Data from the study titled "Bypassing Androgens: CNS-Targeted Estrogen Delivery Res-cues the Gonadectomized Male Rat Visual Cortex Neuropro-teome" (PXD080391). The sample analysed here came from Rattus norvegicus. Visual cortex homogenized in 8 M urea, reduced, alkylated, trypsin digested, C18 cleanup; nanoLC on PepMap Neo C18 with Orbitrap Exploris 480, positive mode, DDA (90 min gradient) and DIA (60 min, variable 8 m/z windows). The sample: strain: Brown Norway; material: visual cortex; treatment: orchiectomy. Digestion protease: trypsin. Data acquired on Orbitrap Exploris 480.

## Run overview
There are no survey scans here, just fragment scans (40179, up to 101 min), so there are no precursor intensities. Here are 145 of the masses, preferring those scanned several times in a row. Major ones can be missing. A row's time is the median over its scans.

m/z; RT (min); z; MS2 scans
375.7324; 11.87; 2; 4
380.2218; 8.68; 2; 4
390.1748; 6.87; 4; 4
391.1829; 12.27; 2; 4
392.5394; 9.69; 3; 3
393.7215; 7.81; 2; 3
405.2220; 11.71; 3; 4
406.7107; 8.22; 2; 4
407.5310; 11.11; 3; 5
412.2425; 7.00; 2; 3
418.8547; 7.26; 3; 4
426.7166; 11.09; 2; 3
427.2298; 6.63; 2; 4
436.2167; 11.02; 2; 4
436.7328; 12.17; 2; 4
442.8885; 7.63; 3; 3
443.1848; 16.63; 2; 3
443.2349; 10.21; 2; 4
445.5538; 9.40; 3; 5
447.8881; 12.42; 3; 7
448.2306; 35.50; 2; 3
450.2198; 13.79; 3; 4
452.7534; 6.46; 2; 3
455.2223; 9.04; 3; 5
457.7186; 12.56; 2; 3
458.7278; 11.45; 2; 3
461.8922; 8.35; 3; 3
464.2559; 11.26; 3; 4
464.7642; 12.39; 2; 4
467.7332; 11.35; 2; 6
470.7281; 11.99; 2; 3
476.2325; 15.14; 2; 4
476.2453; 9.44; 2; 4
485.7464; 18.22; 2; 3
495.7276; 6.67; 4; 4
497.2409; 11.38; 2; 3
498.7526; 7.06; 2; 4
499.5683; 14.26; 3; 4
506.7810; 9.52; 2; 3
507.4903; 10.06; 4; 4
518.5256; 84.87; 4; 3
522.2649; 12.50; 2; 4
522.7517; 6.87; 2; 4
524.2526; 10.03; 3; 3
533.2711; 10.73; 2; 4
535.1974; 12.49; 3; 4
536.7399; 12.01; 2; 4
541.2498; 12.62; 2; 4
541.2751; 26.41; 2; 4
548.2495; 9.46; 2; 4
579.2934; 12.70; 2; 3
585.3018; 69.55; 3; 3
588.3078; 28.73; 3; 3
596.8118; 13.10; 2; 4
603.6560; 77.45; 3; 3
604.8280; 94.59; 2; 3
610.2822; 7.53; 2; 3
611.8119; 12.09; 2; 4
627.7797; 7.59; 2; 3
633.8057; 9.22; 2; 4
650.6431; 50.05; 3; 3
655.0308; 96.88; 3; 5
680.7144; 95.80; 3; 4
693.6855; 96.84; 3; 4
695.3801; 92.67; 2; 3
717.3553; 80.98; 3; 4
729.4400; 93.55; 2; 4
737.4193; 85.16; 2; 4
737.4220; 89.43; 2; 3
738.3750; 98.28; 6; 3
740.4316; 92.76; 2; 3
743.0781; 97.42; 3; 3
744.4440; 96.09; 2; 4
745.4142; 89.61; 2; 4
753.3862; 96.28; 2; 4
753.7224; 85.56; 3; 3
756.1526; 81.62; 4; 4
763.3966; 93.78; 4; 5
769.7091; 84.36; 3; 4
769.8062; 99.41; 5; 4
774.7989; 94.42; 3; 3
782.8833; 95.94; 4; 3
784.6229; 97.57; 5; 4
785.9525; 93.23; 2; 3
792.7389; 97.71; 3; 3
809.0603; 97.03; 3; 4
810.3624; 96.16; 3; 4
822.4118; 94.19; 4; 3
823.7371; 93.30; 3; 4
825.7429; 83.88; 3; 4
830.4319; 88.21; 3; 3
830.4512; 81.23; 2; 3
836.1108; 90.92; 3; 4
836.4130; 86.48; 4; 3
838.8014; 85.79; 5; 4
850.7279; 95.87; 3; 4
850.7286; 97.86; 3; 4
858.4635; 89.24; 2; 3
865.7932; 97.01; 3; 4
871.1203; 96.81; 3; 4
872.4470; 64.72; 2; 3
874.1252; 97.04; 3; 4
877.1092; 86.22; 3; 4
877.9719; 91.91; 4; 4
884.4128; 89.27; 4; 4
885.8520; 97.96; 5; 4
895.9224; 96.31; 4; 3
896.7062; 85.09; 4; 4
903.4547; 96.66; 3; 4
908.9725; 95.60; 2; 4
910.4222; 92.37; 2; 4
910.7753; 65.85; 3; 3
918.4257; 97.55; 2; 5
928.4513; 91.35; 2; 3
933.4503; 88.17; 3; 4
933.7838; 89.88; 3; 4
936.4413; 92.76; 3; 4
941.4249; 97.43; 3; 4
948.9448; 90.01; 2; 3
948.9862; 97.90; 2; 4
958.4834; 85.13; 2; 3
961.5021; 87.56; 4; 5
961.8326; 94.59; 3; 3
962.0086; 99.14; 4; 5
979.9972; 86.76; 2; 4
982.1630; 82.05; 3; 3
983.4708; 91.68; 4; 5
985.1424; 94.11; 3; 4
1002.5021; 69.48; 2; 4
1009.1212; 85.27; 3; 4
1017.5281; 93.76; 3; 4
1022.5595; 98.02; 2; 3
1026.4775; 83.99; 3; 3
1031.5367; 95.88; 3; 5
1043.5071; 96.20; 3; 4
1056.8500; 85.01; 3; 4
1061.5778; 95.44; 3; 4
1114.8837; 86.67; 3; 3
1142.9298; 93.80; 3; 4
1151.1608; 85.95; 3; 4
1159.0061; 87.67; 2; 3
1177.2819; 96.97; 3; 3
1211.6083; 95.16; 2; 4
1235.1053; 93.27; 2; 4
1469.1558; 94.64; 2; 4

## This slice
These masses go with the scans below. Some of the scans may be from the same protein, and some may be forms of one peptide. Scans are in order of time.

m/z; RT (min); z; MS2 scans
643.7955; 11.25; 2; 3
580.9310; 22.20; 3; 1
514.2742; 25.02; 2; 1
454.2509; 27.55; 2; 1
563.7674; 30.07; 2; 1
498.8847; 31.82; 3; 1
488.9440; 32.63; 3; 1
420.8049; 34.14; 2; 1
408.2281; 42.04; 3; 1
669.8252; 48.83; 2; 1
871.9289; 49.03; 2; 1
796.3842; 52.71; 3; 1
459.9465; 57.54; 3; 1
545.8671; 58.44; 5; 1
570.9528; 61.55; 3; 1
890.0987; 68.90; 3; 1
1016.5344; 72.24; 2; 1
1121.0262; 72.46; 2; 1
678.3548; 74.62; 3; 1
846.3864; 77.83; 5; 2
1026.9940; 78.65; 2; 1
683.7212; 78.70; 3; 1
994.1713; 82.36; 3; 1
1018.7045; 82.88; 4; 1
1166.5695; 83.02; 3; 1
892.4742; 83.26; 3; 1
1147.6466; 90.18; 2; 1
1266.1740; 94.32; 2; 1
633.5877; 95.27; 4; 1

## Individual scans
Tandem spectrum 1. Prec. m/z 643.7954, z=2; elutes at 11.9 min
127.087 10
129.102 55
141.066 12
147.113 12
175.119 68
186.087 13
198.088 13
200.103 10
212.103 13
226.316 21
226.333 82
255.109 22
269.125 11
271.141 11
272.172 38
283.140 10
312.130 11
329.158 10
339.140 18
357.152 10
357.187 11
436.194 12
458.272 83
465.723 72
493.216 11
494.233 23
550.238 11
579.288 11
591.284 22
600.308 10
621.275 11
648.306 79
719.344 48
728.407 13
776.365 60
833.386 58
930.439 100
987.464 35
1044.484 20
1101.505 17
Peak annotations:
y1 +R	175.119
y6	591.284
y7 +G	648.306
y8 +A	719.344
y9 +G	776.365
y10 +G	833.386
y11 +P	930.439
y11(2+)	465.723
y12 +G	987.464
y12(2+)	494.233
y13 +G	1044.484
y14 +G	1101.505
b3 +GGA	186.087
b6 +GGG	357.152
b6-H2O	339.140
b7-H2O	436.194
b8-H2O	493.216
b9-H2O	550.238
b10-H2O	621.275
a6	329.158
internal GGP	212.103
internal GGGP	269.125
internal PGGA	283.140
Best match: GGAGGGPGGAGGGSSQR
P(correct): 99%
Next best: n/a
From: Phosphofurin acidic cluster sorting protein 1 (Pacs1, O88588)

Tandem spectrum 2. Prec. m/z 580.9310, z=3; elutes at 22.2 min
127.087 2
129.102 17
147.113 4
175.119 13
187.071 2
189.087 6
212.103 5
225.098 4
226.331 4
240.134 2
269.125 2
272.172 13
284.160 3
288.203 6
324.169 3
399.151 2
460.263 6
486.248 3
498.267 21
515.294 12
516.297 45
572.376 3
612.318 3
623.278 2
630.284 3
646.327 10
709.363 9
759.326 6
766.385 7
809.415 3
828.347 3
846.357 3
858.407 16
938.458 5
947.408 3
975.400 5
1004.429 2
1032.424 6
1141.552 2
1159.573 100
Peak annotations:
y1 +R	175.119
y2 +P	272.172
y4 +PE	498.267
y6 +PN	709.363
y7 +G	766.385
b6	630.284
b7 +E	759.326
b8 +S	846.357
b9 +E	975.400
b10 +G	1032.424
b8-H2O	828.347
a2	189.087
a9	947.408
a10	1004.429
internal GPN	269.125
Best match: ESRAEGESEGPNPEPR
P(correct): 99%
Next best: n/a
From: Serine and arginine rich splicing factor 4 (Srsf4, G3V798)

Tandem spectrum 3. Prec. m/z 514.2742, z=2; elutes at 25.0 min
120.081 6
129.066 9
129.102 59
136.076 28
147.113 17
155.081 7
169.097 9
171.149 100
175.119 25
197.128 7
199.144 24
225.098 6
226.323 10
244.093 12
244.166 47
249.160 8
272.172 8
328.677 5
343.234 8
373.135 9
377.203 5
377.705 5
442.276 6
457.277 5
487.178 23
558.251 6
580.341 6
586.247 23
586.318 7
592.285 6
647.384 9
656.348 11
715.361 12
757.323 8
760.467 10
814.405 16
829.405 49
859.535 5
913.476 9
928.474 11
Peak annotations:
y1 +K	147.113
y2 +P	244.166
y3 +V	343.234
y4 +N	457.277
y5 +E	586.318
y6 +E	715.361
y7 +N	829.405
y8 +V	928.474
b2 +VV	199.144
y1-H2O	129.102
a2	171.149
internal VP	197.128
internal NE	244.093
internal NEE	373.135
internal NEEN	487.178
Best match: VVNEENVPK
P(correct): 99%
Next best: n/a
From: Cortactin-binding protein 2 (Cttnbp2, Q2IBD4)

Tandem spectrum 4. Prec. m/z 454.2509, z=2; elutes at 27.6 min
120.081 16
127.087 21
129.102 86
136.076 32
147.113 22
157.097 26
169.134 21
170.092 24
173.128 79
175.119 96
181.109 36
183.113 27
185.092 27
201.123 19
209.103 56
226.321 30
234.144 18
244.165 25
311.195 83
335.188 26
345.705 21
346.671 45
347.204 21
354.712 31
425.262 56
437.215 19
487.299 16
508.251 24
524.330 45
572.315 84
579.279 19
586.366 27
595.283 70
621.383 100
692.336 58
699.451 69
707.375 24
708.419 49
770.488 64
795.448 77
Peak annotations:
y1 +K	147.113
y2 +S	234.144
y5 +DMV	579.279
y6 +K	707.375
b2 +SL	201.123
y1-H2O	129.102
b2-H2O	183.113
a2	173.128
Best match: SLKDMVSK
P(correct): 90%
Next best: n/a
From: 6-phosphogluconate dehydrogenase, decarboxylating (Pgd, P85968)
Probably co-isolated: LSSPVLHR (2+), giving y1 175.119, y3 425.262, y4 524.330, y5 621.383, y6 708.419, y7 795.448

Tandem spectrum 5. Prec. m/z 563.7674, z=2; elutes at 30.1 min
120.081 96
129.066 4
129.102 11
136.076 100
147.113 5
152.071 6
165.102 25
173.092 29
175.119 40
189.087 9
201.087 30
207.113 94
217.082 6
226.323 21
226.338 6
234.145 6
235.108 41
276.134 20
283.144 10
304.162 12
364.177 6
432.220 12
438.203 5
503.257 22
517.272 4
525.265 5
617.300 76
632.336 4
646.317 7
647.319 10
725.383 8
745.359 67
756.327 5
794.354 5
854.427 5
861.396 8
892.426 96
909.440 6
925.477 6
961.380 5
Peak annotations:
y1 +R	175.119
y2 +E	304.162
y3 +Q	432.220
y4 +A	503.257
y5 +N	617.300
y6 +Q	745.359
y7 +F	892.426
b2 +AY	235.108
y6-H2O(2+)	364.177
y7-NH3(2+)	438.203
a2	207.113
internal FQ	276.134
F immonium	120.081
Y immonium	136.076
Best match: AYFQNAQER
P(correct): 99%
Next best: n/a
From: Apolipoprotein A-II (Apoa2, P04638)

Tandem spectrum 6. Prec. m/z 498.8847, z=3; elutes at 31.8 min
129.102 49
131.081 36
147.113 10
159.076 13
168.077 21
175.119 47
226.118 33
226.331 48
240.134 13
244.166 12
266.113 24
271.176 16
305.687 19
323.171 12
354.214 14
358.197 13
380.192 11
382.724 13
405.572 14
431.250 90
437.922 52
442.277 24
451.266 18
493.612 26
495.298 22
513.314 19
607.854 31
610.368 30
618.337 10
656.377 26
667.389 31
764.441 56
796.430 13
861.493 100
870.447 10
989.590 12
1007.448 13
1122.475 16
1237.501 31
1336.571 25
Peak annotations:
y1 +R	175.119
y7	1007.448
y8 +D	1122.475
y9 +D	1237.501
y10 +V	1336.571
b2 +SA	159.076
b3-H2O	240.134
a2	131.081
Best match: SAVDDC[+57.0215]QDSWRR
P(correct): 90%
Next best: n/a
From: 6-phosphogluconate dehydrogenase, decarboxylating (Pgd, P85968)
Probably co-isolated: QGPPQKPPGPAGPIR (3+), giving b4 380.192, y4 442.277, y5 513.314, y6 610.368, y7 667.389, y8 764.441, y9 861.493, y10 989.590

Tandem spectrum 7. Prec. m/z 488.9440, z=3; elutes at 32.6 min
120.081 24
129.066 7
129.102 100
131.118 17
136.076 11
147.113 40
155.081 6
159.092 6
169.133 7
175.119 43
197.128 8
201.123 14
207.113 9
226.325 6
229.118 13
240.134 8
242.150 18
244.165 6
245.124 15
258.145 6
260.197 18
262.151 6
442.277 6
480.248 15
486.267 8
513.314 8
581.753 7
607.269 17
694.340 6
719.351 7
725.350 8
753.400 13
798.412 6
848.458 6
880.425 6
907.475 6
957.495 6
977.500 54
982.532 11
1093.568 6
Peak annotations:
y1 +K	147.113
y6	798.412
y8 +AL	982.532
b2 +LQ	242.150
y1-H2O	129.102
y4-H2O(2+)	262.151
y9-NH3	1093.568
b8-NH3	907.475
Best match: LQLQALEQEHKK
P(correct): 90%
Next best: n/a
From: Cortactin-binding protein 2 (Cttnbp2, Q2IBD4)

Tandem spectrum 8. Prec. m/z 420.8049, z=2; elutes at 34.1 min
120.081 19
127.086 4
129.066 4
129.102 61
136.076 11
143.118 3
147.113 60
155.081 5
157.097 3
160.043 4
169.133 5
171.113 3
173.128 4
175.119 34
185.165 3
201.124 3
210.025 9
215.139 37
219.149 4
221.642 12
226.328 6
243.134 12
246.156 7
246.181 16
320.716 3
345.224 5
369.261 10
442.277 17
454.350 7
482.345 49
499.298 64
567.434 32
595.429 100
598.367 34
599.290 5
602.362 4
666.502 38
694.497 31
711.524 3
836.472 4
Peak annotations:
y1 +K	147.113
y2 +V	246.181
b3 +RVI	369.261
b4 +L	482.345
b5 +L	595.429
b6 +V	694.497
y1-H2O	129.102
a4	454.350
a5	567.434
a6	666.502
Best match: RVILLVK
P(correct): 98%
Next best: n/a
From: 6-phosphogluconate dehydrogenase, decarboxylating (Pgd, P85968)
Probably co-isolated: ELVGPVAR (2+), giving y1 175.119, b2 243.134, y2 246.156, y3 345.224, y4 442.277, y5 499.298, y6 598.367

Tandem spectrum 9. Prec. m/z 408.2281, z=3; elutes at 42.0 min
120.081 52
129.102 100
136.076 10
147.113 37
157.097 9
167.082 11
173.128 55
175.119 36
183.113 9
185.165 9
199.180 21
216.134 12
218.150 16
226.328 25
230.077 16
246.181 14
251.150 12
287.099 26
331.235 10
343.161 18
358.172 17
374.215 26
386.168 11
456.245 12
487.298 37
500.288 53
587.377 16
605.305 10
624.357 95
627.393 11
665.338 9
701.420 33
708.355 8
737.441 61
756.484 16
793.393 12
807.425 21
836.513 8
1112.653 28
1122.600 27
Peak annotations:
y1 +K	147.113
y2 +A	218.150
y3 +L	331.235
y6 +DDF	708.355
y7 +V	807.425
y1-H2O	129.102
b2-H2O	183.113
a2	173.128
F immonium	120.081
Best match: TVSKVDDFLAK
P(correct): 95%
Next best: n/a
From: 6-phosphogluconate dehydrogenase, decarboxylating (Pgd, P85968)
Probably co-isolated: VGDNVLHLAQR (3+), giving b2 157.097, y1 175.119, y3 374.215, b4 386.168, y4 487.298, y5 624.357, y6 737.441, y7 836.513, y10 1122.600

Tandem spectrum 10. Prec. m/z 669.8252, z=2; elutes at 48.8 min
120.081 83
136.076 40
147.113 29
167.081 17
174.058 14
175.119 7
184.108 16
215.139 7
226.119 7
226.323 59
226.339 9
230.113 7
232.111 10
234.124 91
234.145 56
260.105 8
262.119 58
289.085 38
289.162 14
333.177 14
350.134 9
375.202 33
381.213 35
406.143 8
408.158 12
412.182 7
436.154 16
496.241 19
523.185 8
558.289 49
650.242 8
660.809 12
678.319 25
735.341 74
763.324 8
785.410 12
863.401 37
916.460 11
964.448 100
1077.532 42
Peak annotations:
y1 +R	175.119
y2 +N	289.162
y5 +PYE	678.319
y6 +G	735.341
y7 +Q	863.401
y8 +T	964.448
y9 +I	1077.532
b2 +NF	262.119
b3 +I	375.202
a2	234.124
internal IT	215.139
internal TQ	230.113
F immonium	120.081
Y immonium	136.076
Best match: NFITQGPYENR
P(correct): 99%
Next best: n/a
From: V-type proton ATPase subunit B, brain isoform (Atp6v1b2, P62815)
Probably co-isolated: QMYMNLPQGEK (2+), giving y1 147.113, b2 260.105, y3 333.177, y5 558.289, y7 785.410, y8 916.460

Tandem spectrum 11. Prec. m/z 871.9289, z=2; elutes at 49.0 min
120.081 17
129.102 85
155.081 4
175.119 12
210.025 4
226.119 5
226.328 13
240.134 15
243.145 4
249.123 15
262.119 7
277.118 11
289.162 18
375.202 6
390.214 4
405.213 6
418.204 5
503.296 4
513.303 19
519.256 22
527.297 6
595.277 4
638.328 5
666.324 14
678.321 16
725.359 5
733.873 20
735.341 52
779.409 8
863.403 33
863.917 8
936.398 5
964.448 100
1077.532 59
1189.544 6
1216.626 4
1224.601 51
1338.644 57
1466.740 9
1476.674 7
Compared with scan 10, this peptide measures about 404.21 Da heavier. Recurring here: scan 10's y1, y2, y5, y6, y7, y8 and y9. Moved by the same mass: scan 10's b2 to 666.324 (b5 here), b3 to 779.409 (b6 here).
Peak annotations:
y1 +R	175.119
y2 +N	289.162
y3 +E	418.204
y5 +PY	678.321
y6 +G	735.341
y7 +Q	863.403
y8 +T	964.448
y9 +I	1077.532
y10 +F	1224.601
y11 +N	1338.644
y12 +K	1466.740
y12(2+)	733.873
b2 +FE	277.118
b3 +K	405.213
b4 +N	519.256
b5 +F	666.324
b6 +I	779.409
y12-NH3(2+)	725.359
a2	249.123
a5	638.328
internal GP	155.081
internal KN	243.145
internal NF	262.119
internal NFI	375.202
internal KNF	390.214
internal KNFI	503.296
F immonium	120.081
Best match: FEKNFITQGPYENR
P(correct): 99%
Next best: n/a
From: V-type proton ATPase subunit B, brain isoform (Atp6v1b2, P62815)

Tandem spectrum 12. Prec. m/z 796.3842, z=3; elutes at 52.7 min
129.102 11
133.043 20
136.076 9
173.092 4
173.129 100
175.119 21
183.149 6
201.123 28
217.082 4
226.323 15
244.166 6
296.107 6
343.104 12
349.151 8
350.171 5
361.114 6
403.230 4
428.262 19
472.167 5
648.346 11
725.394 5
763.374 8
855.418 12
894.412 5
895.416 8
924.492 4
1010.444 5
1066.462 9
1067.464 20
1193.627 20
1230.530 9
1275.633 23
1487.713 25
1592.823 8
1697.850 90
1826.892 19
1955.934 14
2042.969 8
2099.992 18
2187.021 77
Peak annotations:
y1 +R	175.119
y3 +VE	403.230
y7	855.418
y10 +TYR	1275.633
y12 +PD	1487.713
y14 +PL	1697.850
y15 +E	1826.892
y16 +E	1955.934
y17 +S	2042.969
y18 +G	2099.992
y19 +S	2187.021
b2 +TV	201.123
a2	173.129
internal SE	217.082
Y immonium	136.076
Best match: TVSGSEEPLPDTYRPPEEVER
P(correct): 99%
Next best: n/a
From: Opalin (Opalin, A0ABK0LHC2)

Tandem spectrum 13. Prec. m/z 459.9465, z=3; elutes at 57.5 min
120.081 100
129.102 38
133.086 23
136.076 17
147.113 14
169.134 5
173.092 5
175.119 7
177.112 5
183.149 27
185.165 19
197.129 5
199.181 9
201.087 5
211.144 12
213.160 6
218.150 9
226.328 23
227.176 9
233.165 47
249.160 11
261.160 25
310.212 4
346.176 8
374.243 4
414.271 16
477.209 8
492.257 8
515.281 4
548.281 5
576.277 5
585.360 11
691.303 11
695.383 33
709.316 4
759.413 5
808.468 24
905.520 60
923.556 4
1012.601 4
Peak annotations:
y1 +K	147.113
y2 +A	218.150
y4 +PV	414.271
y7 +GSH	695.383
y8 +L	808.468
y9 +P	905.520
b2 +FL	261.160
b3 +I	374.243
y1-H2O	129.102
a2	233.165
internal VP-CO	169.134
internal PL-CO	183.149
internal IV-CO	185.165
internal VP	197.129
internal LI-CO	199.181
internal PL	211.144
internal IV	213.160
internal LI	227.176
internal IVP	310.212
internal PLGSH	492.257
F immonium	120.081
Best match: FLIVPLGSHPVAK
P(correct): 99%
Next best: n/a
From: Phosphofurin acidic cluster sorting protein 1 (Pacs1, O88588)

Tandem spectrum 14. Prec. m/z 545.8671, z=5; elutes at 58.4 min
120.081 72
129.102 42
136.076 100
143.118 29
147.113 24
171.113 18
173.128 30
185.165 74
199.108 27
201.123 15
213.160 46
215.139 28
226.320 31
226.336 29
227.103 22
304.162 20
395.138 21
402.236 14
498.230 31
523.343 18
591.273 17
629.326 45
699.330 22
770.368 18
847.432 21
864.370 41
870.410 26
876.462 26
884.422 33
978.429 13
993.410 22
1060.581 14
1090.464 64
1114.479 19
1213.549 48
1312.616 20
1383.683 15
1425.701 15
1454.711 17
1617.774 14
Peak annotations:
y1 +K	147.113
y8	876.462
y10 +AI	1060.581
y12 +C[+57.0215]Y	1383.683
y13 +A	1454.711
y14 +Y	1617.774
b9(2+)	498.230
y1-H2O	129.102
b2-NH3	227.103
b9-NH3	978.429
internal YAC[+57.0215]	395.138
Y immonium	136.076
Best match: KDHADVSNQLYAC[+57.0215]YAIGKDVQAMK
P(correct): 90%
Next best: n/a
From: V-type proton ATPase subunit B, brain isoform (Atp6v1b2, P62815)

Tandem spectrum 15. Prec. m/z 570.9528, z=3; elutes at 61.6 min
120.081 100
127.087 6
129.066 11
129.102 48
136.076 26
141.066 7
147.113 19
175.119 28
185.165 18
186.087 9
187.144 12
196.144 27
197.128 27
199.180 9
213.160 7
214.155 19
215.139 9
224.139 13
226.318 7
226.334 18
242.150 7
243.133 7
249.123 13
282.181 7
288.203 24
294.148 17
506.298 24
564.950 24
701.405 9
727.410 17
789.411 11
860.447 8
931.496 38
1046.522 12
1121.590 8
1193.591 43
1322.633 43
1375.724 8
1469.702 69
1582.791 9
Peak annotations:
y1 +R	175.119
y2 +L	288.203
y5 +REQ	701.405
y7 +TE	931.496
y8 +D	1046.522
y9 +F	1193.591
y10 +E	1322.633
y11 +F	1469.702
y12 +L	1582.791
b2 +QL	242.150
b2-H2O	224.139
a2	214.155
parent-H2O(3+)	564.950
F immonium	120.081
Best match: QLFEFDTEREQLR
P(correct): 99%
Next best: n/a
From: Cortactin-binding protein 2 (Cttnbp2, Q2IBD4)

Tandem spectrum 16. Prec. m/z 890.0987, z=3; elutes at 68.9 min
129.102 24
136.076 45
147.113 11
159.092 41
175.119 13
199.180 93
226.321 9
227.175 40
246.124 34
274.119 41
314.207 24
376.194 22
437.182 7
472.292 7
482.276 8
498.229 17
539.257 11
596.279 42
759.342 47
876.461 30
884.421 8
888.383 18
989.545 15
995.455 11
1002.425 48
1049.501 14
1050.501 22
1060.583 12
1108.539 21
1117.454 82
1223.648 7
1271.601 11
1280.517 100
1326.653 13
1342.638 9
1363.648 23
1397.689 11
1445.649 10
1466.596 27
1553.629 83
Relative to scan 14, the neutral mass is about 57.02 Da lighter. Shared peaks include scan 14's b9(2+), y1, y8 and y10. Shifted by that mass: that scan's y12 to 1326.653, y13 to 1397.689.
Peak annotations:
y1 +K	147.113
y8	876.461
y9 +I	989.545
y10 +A	1060.583
y11 +Y	1223.648
y12 +C	1326.653
y13 +A	1397.689
b9	995.455
b9(2+)	498.229
b10 +L	1108.539
b11 +Y	1271.601
b12 +A	1342.638
b13 +C	1445.649
y1-H2O	129.102
parent-NH3(3+)	884.421
Y immonium	136.076
Best match: KDHADVSNQLYACYAIGKDVQAMK
P(correct): 90%
Next best: n/a
From: V-type proton ATPase subunit B, brain isoform (Atp6v1b2, P62815)

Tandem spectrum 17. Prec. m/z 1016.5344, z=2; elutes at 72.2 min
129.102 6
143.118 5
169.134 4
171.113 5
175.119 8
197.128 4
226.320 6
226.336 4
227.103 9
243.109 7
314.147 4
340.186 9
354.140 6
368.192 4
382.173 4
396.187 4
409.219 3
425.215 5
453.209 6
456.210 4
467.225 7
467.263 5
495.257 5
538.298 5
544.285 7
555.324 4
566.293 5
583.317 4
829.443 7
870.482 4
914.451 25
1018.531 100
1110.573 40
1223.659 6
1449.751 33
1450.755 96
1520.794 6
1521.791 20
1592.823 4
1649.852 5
Peak annotations:
y1 +R	175.119
y10	914.451
y12 +PV	1110.573
y13 +L	1223.659
y15 +PE	1449.751
y16 +A	1520.794
b2 +GI	171.113
b7	583.317
b6-NH3	495.257
b7-NH3	566.293
a2	143.118
a7	555.324
internal NGA	243.109
internal NGAA	314.147
internal PEL	340.186
Best match: GIVNGAAPELPVPTGGPMAGAR
P(correct): 90%
Next best: n/a
From: V-type proton ATPase subunit B, brain isoform (Atp6v1b2, P62815)

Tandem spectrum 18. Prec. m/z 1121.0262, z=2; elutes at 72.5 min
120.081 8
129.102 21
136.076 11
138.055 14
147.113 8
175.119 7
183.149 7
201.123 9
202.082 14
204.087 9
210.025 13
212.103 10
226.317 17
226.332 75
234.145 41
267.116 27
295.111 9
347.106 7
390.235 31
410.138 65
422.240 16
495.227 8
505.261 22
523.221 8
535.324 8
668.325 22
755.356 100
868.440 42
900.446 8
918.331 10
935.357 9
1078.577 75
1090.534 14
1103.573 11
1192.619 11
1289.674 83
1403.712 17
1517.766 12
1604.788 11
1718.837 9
Peak annotations:
y1 +K	147.113
y2 +S	234.145
y4 +GV	390.235
y5 +D	505.261
y6 +Y	668.325
y7 +S	755.356
y8 +I	868.440
y10 +PI	1078.577
y11 +N	1192.619
y12 +P	1289.674
y13 +N	1403.712
y14 +N	1517.766
y15 +S	1604.788
y16 +N	1718.837
b2 +MY	295.111
b3 +D	410.138
b4 +L	523.221
y1-H2O	129.102
b8-NH3	935.357
a2	267.116
a4	495.227
internal IS	201.123
internal NS	202.082
internal NP	212.103
internal PNPI	422.240
internal PNPII	535.324
Y immonium	136.076
Best match: MYDLNSNNPNPIISYDGVSK
P(correct): 99%
Next best: n/a
From: Target of rapamycin complex subunit LST8 (Mlst8, Q9Z2K5)

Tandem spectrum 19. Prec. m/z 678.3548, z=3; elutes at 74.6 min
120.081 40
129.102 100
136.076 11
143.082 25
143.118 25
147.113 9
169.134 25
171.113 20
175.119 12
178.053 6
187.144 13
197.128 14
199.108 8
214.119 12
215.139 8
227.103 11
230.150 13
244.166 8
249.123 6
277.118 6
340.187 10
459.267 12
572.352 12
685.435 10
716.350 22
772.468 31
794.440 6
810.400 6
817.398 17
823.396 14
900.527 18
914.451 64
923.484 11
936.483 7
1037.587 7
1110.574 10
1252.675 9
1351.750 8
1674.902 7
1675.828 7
Compared with scan 17, this peptide measures about 0.99 Da heavier. Recurring here: scan 17's b2, y1, y10 and y12.
Peak annotations:
y1 +R	175.119
y8	716.350
y9 +T	817.398
y10 +P	914.451
y12 +PV	1110.574
b2 +GI	171.113
b9	810.400
b10 +L	923.484
a2	143.118
internal PEL	340.187
Best match: GIVN[+0.9840]GAAPELPVPTGGPMAGAR
P(correct): 80%
Next best: n/a
From: V-type proton ATPase subunit B, brain isoform (Atp6v1b2, P62815), if the peptide is right

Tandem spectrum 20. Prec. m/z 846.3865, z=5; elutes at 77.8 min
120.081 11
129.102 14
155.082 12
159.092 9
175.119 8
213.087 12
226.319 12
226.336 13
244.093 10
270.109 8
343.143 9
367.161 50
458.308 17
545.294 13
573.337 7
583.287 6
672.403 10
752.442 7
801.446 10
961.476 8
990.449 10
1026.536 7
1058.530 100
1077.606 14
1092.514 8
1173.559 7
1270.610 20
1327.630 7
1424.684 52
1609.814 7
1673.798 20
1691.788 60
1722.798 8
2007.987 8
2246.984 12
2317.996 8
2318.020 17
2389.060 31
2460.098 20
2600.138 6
Peak annotations:
y1 +R	175.119
y4 +GLL	458.308
y5 +D	573.337
y6 +V	672.403
y7 +E	801.446
y8 +C[+57.0215]	961.476
y9 +P	1058.530
y10 +D	1173.559
y11 +P	1270.610
y12 +G	1327.630
y13 +P	1424.684
b8	990.449
b14	1722.798
b18	2246.984
b19 +A	2318.020
b20 +A	2389.060
b21 +A	2460.098
b2-NH3(2+)	120.081
b23-H2O	2600.138
internal PG	155.082
internal PD	213.087
internal EN	244.093
internal GPD	270.109
internal PGPD	367.161
Best match: RVDIDEFDENKFVDEHEEAAAASGEPGPDPC[+57.0215]EVDGLLR
P(correct): 90%
Next best: n/a
From: Actin-related protein 2/3 complex subunit 5-like protein (Arpc5l, A1L108)

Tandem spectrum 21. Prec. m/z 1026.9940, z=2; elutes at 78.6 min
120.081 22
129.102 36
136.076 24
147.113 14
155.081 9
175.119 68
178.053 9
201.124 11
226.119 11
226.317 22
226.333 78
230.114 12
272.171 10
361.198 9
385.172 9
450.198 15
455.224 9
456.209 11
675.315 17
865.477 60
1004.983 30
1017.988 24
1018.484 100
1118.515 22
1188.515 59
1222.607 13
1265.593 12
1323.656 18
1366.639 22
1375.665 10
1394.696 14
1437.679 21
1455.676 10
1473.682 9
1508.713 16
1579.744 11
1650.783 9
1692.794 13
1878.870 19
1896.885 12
Peak annotations:
y1 +R	175.119
y7	865.477
y11	1375.665
y14 +PGY	1692.794
y16 +GF	1896.885
b3 +RGF	361.198
b10	1188.515
b13 +LAT	1473.682
b16 +IYE	1878.870
y3-NH3	450.198
b13-H2O	1455.676
parent-H2O(2+)	1017.988
parent-NH3(2+)	1018.484
internal PG	155.081
F immonium	120.081
Y immonium	136.076
Best match: RGFPGYMYTDLATIYER
P(correct): 90%
Next best: n/a
From: V-type proton ATPase subunit B, brain isoform (Atp6v1b2, P62815)

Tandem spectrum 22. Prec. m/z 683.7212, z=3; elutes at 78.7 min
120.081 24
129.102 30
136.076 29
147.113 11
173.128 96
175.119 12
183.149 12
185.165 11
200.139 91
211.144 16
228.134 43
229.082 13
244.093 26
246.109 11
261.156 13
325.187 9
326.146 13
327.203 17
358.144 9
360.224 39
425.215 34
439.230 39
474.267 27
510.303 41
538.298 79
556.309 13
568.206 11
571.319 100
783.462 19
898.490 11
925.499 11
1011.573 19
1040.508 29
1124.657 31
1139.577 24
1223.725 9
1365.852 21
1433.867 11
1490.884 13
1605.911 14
Peak annotations:
y1 +R	175.119
y6	783.462
y7 +D	898.490
y8 +L	1011.573
y9 +I	1124.657
y10 +V	1223.725
y12 +PL	1433.867
y13 +G	1490.884
y14 +N[+0.9840]	1605.911
b10	925.499
a2	173.128
F immonium	120.081
Best match: TVSGVN[+0.9840]GPLVILDHVKFPR
P(correct): 95%
Next best: n/a
From: V-type proton ATPase subunit B, brain isoform (Atp6v1b2, P62815)

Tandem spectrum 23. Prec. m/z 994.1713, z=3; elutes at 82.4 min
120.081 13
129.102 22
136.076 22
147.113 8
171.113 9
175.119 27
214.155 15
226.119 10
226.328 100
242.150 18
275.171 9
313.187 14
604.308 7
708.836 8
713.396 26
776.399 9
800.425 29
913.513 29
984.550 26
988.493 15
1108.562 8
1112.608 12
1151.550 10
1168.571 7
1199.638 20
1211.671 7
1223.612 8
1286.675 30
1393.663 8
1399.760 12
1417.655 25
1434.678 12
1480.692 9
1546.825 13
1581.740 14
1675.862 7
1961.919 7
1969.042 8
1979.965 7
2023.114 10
Peak annotations:
y1 +R	175.119
y6	713.396
y7 +S	800.425
y8 +L	913.513
y9 +A	984.550
y10 +Q	1112.608
y11 +S	1199.638
y12 +S	1286.675
y13 +L	1399.760
y14 +F	1546.825
y15 +E	1675.862
y17(2+) +YH	988.493
b2 +QL	242.150
b3 +A	313.187
b10	1168.571
b12 +HE	1434.678
b13 +F	1581.740
b10-NH3	1151.550
b12-NH3	1417.655
b12-H2O(2+)	708.836
b22-H2O(2+)	1223.612
a2	214.155
F immonium	120.081
Y immonium	136.076
Best match: QLAQEAHNIYHEFLSSQALSPVNIDR
P(correct): 99%
Next best: n/a
From: Regulator of G-protein signaling 14 (Rgs14, O08773)

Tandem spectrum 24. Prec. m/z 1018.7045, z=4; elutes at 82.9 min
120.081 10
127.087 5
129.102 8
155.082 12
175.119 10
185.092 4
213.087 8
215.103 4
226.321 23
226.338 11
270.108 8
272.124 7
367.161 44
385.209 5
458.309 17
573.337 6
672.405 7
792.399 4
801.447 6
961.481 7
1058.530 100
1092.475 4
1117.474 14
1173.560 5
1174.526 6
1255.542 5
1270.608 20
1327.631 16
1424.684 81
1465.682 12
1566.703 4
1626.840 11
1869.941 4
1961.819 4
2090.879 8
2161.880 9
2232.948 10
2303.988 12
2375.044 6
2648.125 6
Against scan 20, the neutral mass is about 156.11 Da lighter. The peaks in common include that scan's y6, y7, y8, y9, y10, y11, y12 and y13. Moved by the same mass: that scan's b14 to 1566.703 (b13 here), b18 to 2090.879 (b17 here), b20 to 2232.948 (b19 here), b21 to 2303.988 (b20 here).
Peak annotations:
y1 +R	175.119
y4 +GLL	458.309
y5 +D	573.337
y6 +V	672.405
y7 +E	801.447
y8 +C[+57.0215]	961.481
y9 +P	1058.530
y10 +D	1173.560
y11 +P	1270.608
y12 +G	1327.631
y13 +P	1424.684
b2 +VD	215.103
b13	1566.703
b16 +EHE	1961.819
b17 +E	2090.879
b19 +AA	2232.948
b20 +A	2303.988
b21 +A	2375.044
b24 +SGE	2648.125
internal PG-CO	127.087
internal PG	155.082
internal PD-CO	185.092
internal PD	213.087
internal GPD	270.108
internal EAA	272.124
internal PGPD	367.161
internal VDGL	385.209
F immonium	120.081
Best match: VDIDEFDENKFVDEHEEAAAASGEPGPDPC[+57.0215]EVDGLLR
P(correct): 99%
Next best: n/a
From: Actin-related protein 2/3 complex subunit 5-like protein (Arpc5l, A1L108)

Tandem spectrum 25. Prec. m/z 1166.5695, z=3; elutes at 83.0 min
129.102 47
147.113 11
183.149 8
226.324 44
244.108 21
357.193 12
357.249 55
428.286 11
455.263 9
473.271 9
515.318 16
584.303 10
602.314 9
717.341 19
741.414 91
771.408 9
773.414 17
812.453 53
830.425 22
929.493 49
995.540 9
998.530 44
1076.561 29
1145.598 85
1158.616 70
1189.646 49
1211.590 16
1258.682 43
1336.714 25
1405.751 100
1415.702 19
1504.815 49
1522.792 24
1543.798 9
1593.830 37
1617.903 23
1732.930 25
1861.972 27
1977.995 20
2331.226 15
Peak annotations:
y7	773.414
y13	1415.702
y14 +K	1543.798
b2 +GW	244.108
b3 +L	357.193
Best match: GWLLGPNNYYSFASQQQKPEDSTIPSTELAR
P(correct): 60%
Next best: n/a
From: 26S proteasome non-ATPase regulatory subunit 8 (Psmd8, F1LMQ3), if the peptide is right

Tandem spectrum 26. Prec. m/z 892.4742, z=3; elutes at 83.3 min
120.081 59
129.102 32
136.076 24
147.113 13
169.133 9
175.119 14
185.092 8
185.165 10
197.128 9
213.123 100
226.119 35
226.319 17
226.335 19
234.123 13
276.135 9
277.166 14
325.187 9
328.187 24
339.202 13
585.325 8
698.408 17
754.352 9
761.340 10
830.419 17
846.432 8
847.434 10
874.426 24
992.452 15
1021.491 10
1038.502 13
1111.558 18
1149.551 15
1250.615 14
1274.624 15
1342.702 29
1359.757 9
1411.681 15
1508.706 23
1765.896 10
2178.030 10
Peak annotations:
y2 +PP	213.123
y12	1250.615
b5	585.325
b6 +L	698.408
internal DLV	328.187
internal QLP	339.202
F immonium	120.081
Best match: KEDLVLPEFLQLPSQRPGSQEAPP
P(correct): 60%
Next best: n/a
From: Regulator of G-protein signaling 14 (Rgs14, O08773), if the peptide is right
Probably co-isolated: VPQIPYGASVHIEPYTELYHYSSSVITSSSTR (4+), giving y1 175.119, b2 197.128, b3 325.187, y11 1111.558, y12 1274.624, y13 1411.681, y19 2178.030

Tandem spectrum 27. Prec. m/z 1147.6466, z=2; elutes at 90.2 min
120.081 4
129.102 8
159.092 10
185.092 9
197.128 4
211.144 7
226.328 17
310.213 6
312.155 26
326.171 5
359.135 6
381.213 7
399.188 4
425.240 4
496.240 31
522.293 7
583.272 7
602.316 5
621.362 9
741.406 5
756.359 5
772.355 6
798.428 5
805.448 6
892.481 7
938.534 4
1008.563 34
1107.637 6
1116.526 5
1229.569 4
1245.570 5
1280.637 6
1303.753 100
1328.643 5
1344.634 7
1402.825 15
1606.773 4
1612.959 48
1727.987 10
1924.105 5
Peak annotations:
y7	741.406
y8 +G	798.428
y10 +PI	1008.563
y11 +V	1107.637
y13 +PV	1303.753
y14 +V	1402.825
y16 +PI	1612.959
y17 +D	1727.987
y19 +PV	1924.105
b9	892.481
internal SP	185.092
internal PV	197.128
internal PI	211.144
internal PIV	310.213
internal PVD	312.155
internal DPI	326.171
internal PSPV	381.213
internal SPVD	399.188
internal VDPI	425.240
internal PSPVD	496.240
internal PVDPI	522.293
internal PVDPIV	621.362
F immonium	120.081
Best match: VSPSPVDPIVPVVPIGPPPAGFR
P(correct): 90%
Next best: n/a
From: Pyruvate carboxylase, mitochondrial (Pc, P52873)

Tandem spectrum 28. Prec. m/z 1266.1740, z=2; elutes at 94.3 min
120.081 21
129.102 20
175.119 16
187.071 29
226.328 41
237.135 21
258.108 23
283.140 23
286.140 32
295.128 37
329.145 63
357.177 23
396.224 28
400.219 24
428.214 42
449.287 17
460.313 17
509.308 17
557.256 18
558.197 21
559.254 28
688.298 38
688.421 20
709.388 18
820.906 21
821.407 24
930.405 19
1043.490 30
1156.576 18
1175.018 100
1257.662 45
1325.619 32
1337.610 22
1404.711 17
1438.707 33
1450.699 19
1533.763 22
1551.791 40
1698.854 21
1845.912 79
Peak annotations:
y1 +R	175.119
y15(2+)	820.906
b2 +HV	237.135
b4 +LV	449.287
y13-H2O	1404.711
parent-NH3(2+)	1257.662
y15(2+) iso1	821.407
Best match: HVLVILTDMSSYAEALREVSAAR
P(correct): 60%
Next best: n/a
From: V-type proton ATPase subunit B, brain isoform (Atp6v1b2, P62815), if the peptide is right
Probably co-isolated: AAGEVMEPANLLAEEKDEDLLFE (2+), giving y2 295.128, b4 329.145, b5 428.214, b6 559.254, b7 688.298, y11 1337.610, y12 1450.699, y16 1845.912

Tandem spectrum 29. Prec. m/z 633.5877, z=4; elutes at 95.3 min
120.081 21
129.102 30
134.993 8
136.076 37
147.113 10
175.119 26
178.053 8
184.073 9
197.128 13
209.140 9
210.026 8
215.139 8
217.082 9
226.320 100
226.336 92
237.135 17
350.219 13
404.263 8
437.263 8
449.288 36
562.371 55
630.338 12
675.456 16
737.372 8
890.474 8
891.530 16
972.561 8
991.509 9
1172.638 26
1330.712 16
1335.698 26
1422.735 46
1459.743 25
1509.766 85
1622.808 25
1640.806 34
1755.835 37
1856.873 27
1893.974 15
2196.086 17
Peak annotations:
y1 +R	175.119
y9	972.561
y11 +AE	1172.638
y12 +Y	1335.698
y13 +S	1422.735
y14 +S	1509.766
y15 +M	1640.806
y16 +D	1755.835
y17 +T	1856.873
b2 +HV	237.135
b3 +L	350.219
b4 +V	449.288
b5 +I	562.371
b6 +L	675.456
b8 +TD	891.530
y15-H2O	1622.808
b8-H2O(2+)	437.263
a2	209.140
internal LT-H2O	197.128
internal LT	215.139
internal TD	217.082
Y immonium	136.076
Best match: HVLVILTDMSSYAEALREVSAAR
P(correct): 99%
Next best: n/a
From: V-type proton ATPase subunit B, brain isoform (Atp6v1b2, P62815)
Probably co-isolated: AAVPSGASTGIYEALELRDNDKTR (4+), giving y3 404.263, y11 1330.712, y12 1459.743, y16 1893.974, y20 2196.086

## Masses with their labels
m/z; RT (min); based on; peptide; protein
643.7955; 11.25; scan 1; GGAGGGPGGAGGGSSQR; Pacs1
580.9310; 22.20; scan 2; ESRAEGESEGPNPEPR; Srsf4
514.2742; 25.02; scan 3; VVNEENVPK; Cttnbp2
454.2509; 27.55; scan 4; SLKDMVSK; Pgd
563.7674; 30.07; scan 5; AYFQNAQER; Apoa2
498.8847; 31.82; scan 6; SAVDDC[+57.0215]QDSWRR; Pgd
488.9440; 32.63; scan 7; LQLQALEQEHKK; Cttnbp2
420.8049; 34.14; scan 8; RVILLVK; Pgd
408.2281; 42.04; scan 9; TVSKVDDFLAK; Pgd
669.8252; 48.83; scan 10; NFITQGPYENR; Atp6v1b2
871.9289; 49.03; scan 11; FEKNFITQGPYENR; Atp6v1b2
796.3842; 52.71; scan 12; TVSGSEEPLPDTYRPPEEVER; Opalin
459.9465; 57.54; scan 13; FLIVPLGSHPVAK; Pacs1
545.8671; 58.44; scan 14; KDHADVSNQLYAC[+57.0215]YAIGKDVQAMK; Atp6v1b2
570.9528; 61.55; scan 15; QLFEFDTEREQLR; Cttnbp2
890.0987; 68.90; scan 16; KDHADVSNQLYACYAIGKDVQAMK; Atp6v1b2
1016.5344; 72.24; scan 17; GIVNGAAPELPVPTGGPMAGAR; Atp6v1b2
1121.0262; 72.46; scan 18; MYDLNSNNPNPIISYDGVSK; Mlst8
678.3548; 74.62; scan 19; GIVN[+0.9840]GAAPELPVPTGGPMAGAR (uncertain); Atp6v1b2, if the peptide is right
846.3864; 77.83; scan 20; RVDIDEFDENKFVDEHEEAAAASGEPGPDPC[+57.0215]EVDGLLR; Arpc5l
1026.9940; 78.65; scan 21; RGFPGYMYTDLATIYER; Atp6v1b2
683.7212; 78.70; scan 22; TVSGVN[+0.9840]GPLVILDHVKFPR; Atp6v1b2
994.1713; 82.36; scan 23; QLAQEAHNIYHEFLSSQALSPVNIDR; Rgs14
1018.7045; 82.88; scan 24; VDIDEFDENKFVDEHEEAAAASGEPGPDPC[+57.0215]EVDGLLR; Arpc5l
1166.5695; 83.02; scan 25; GWLLGPNNYYSFASQQQKPEDSTIPSTELAR (uncertain); Psmd8, if the peptide is right
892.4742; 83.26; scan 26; KEDLVLPEFLQLPSQRPGSQEAPP (uncertain); Rgs14, if the peptide is right
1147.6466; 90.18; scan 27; VSPSPVDPIVPVVPIGPPPAGFR; Pc
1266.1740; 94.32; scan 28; HVLVILTDMSSYAEALREVSAAR (uncertain); Atp6v1b2, if the peptide is right
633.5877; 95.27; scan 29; HVLVILTDMSSYAEALREVSAAR; Atp6v1b2

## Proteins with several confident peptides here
- Scans 1 and 13: 2 peptides of Phosphofurin acidic cluster sorting protein 1 (Pacs1, O88588). These scans cover residues 5-21 and 657-669 of its 961 residues.
- Scans 3, 7 and 15: 3 peptides of Cortactin-binding protein 2 (Cttnbp2, Q2IBD4). These scans cover residues 143-154, 229-241 and 587-595 of its 1649 residues.
- Scans 4, 6, 8 and 9: 4 peptides of 6-phosphogluconate dehydrogenase, decarboxylating (Pgd, P85968). These scans cover residues 35-45, 57-64, 70-76 and 397-408 of its 483 residues.
- Scans 10, 11, 14, 16, 17, 21, 22 and 29: 7 peptides of V-type proton ATPase subunit B, brain isoform (Atp6v1b2, P62815). These scans cover residues 8-29, 49-67, 292-314, 321-337, 413-436 and 458-471 of its 511 residues. Scans 19 and 28 may belong here too.
- Scans 20 and 24: 2 peptides of Actin-related protein 2/3 complex subunit 5-like protein (Arpc5l, A1L108). These scans cover residues 12-49 of its 153 residues.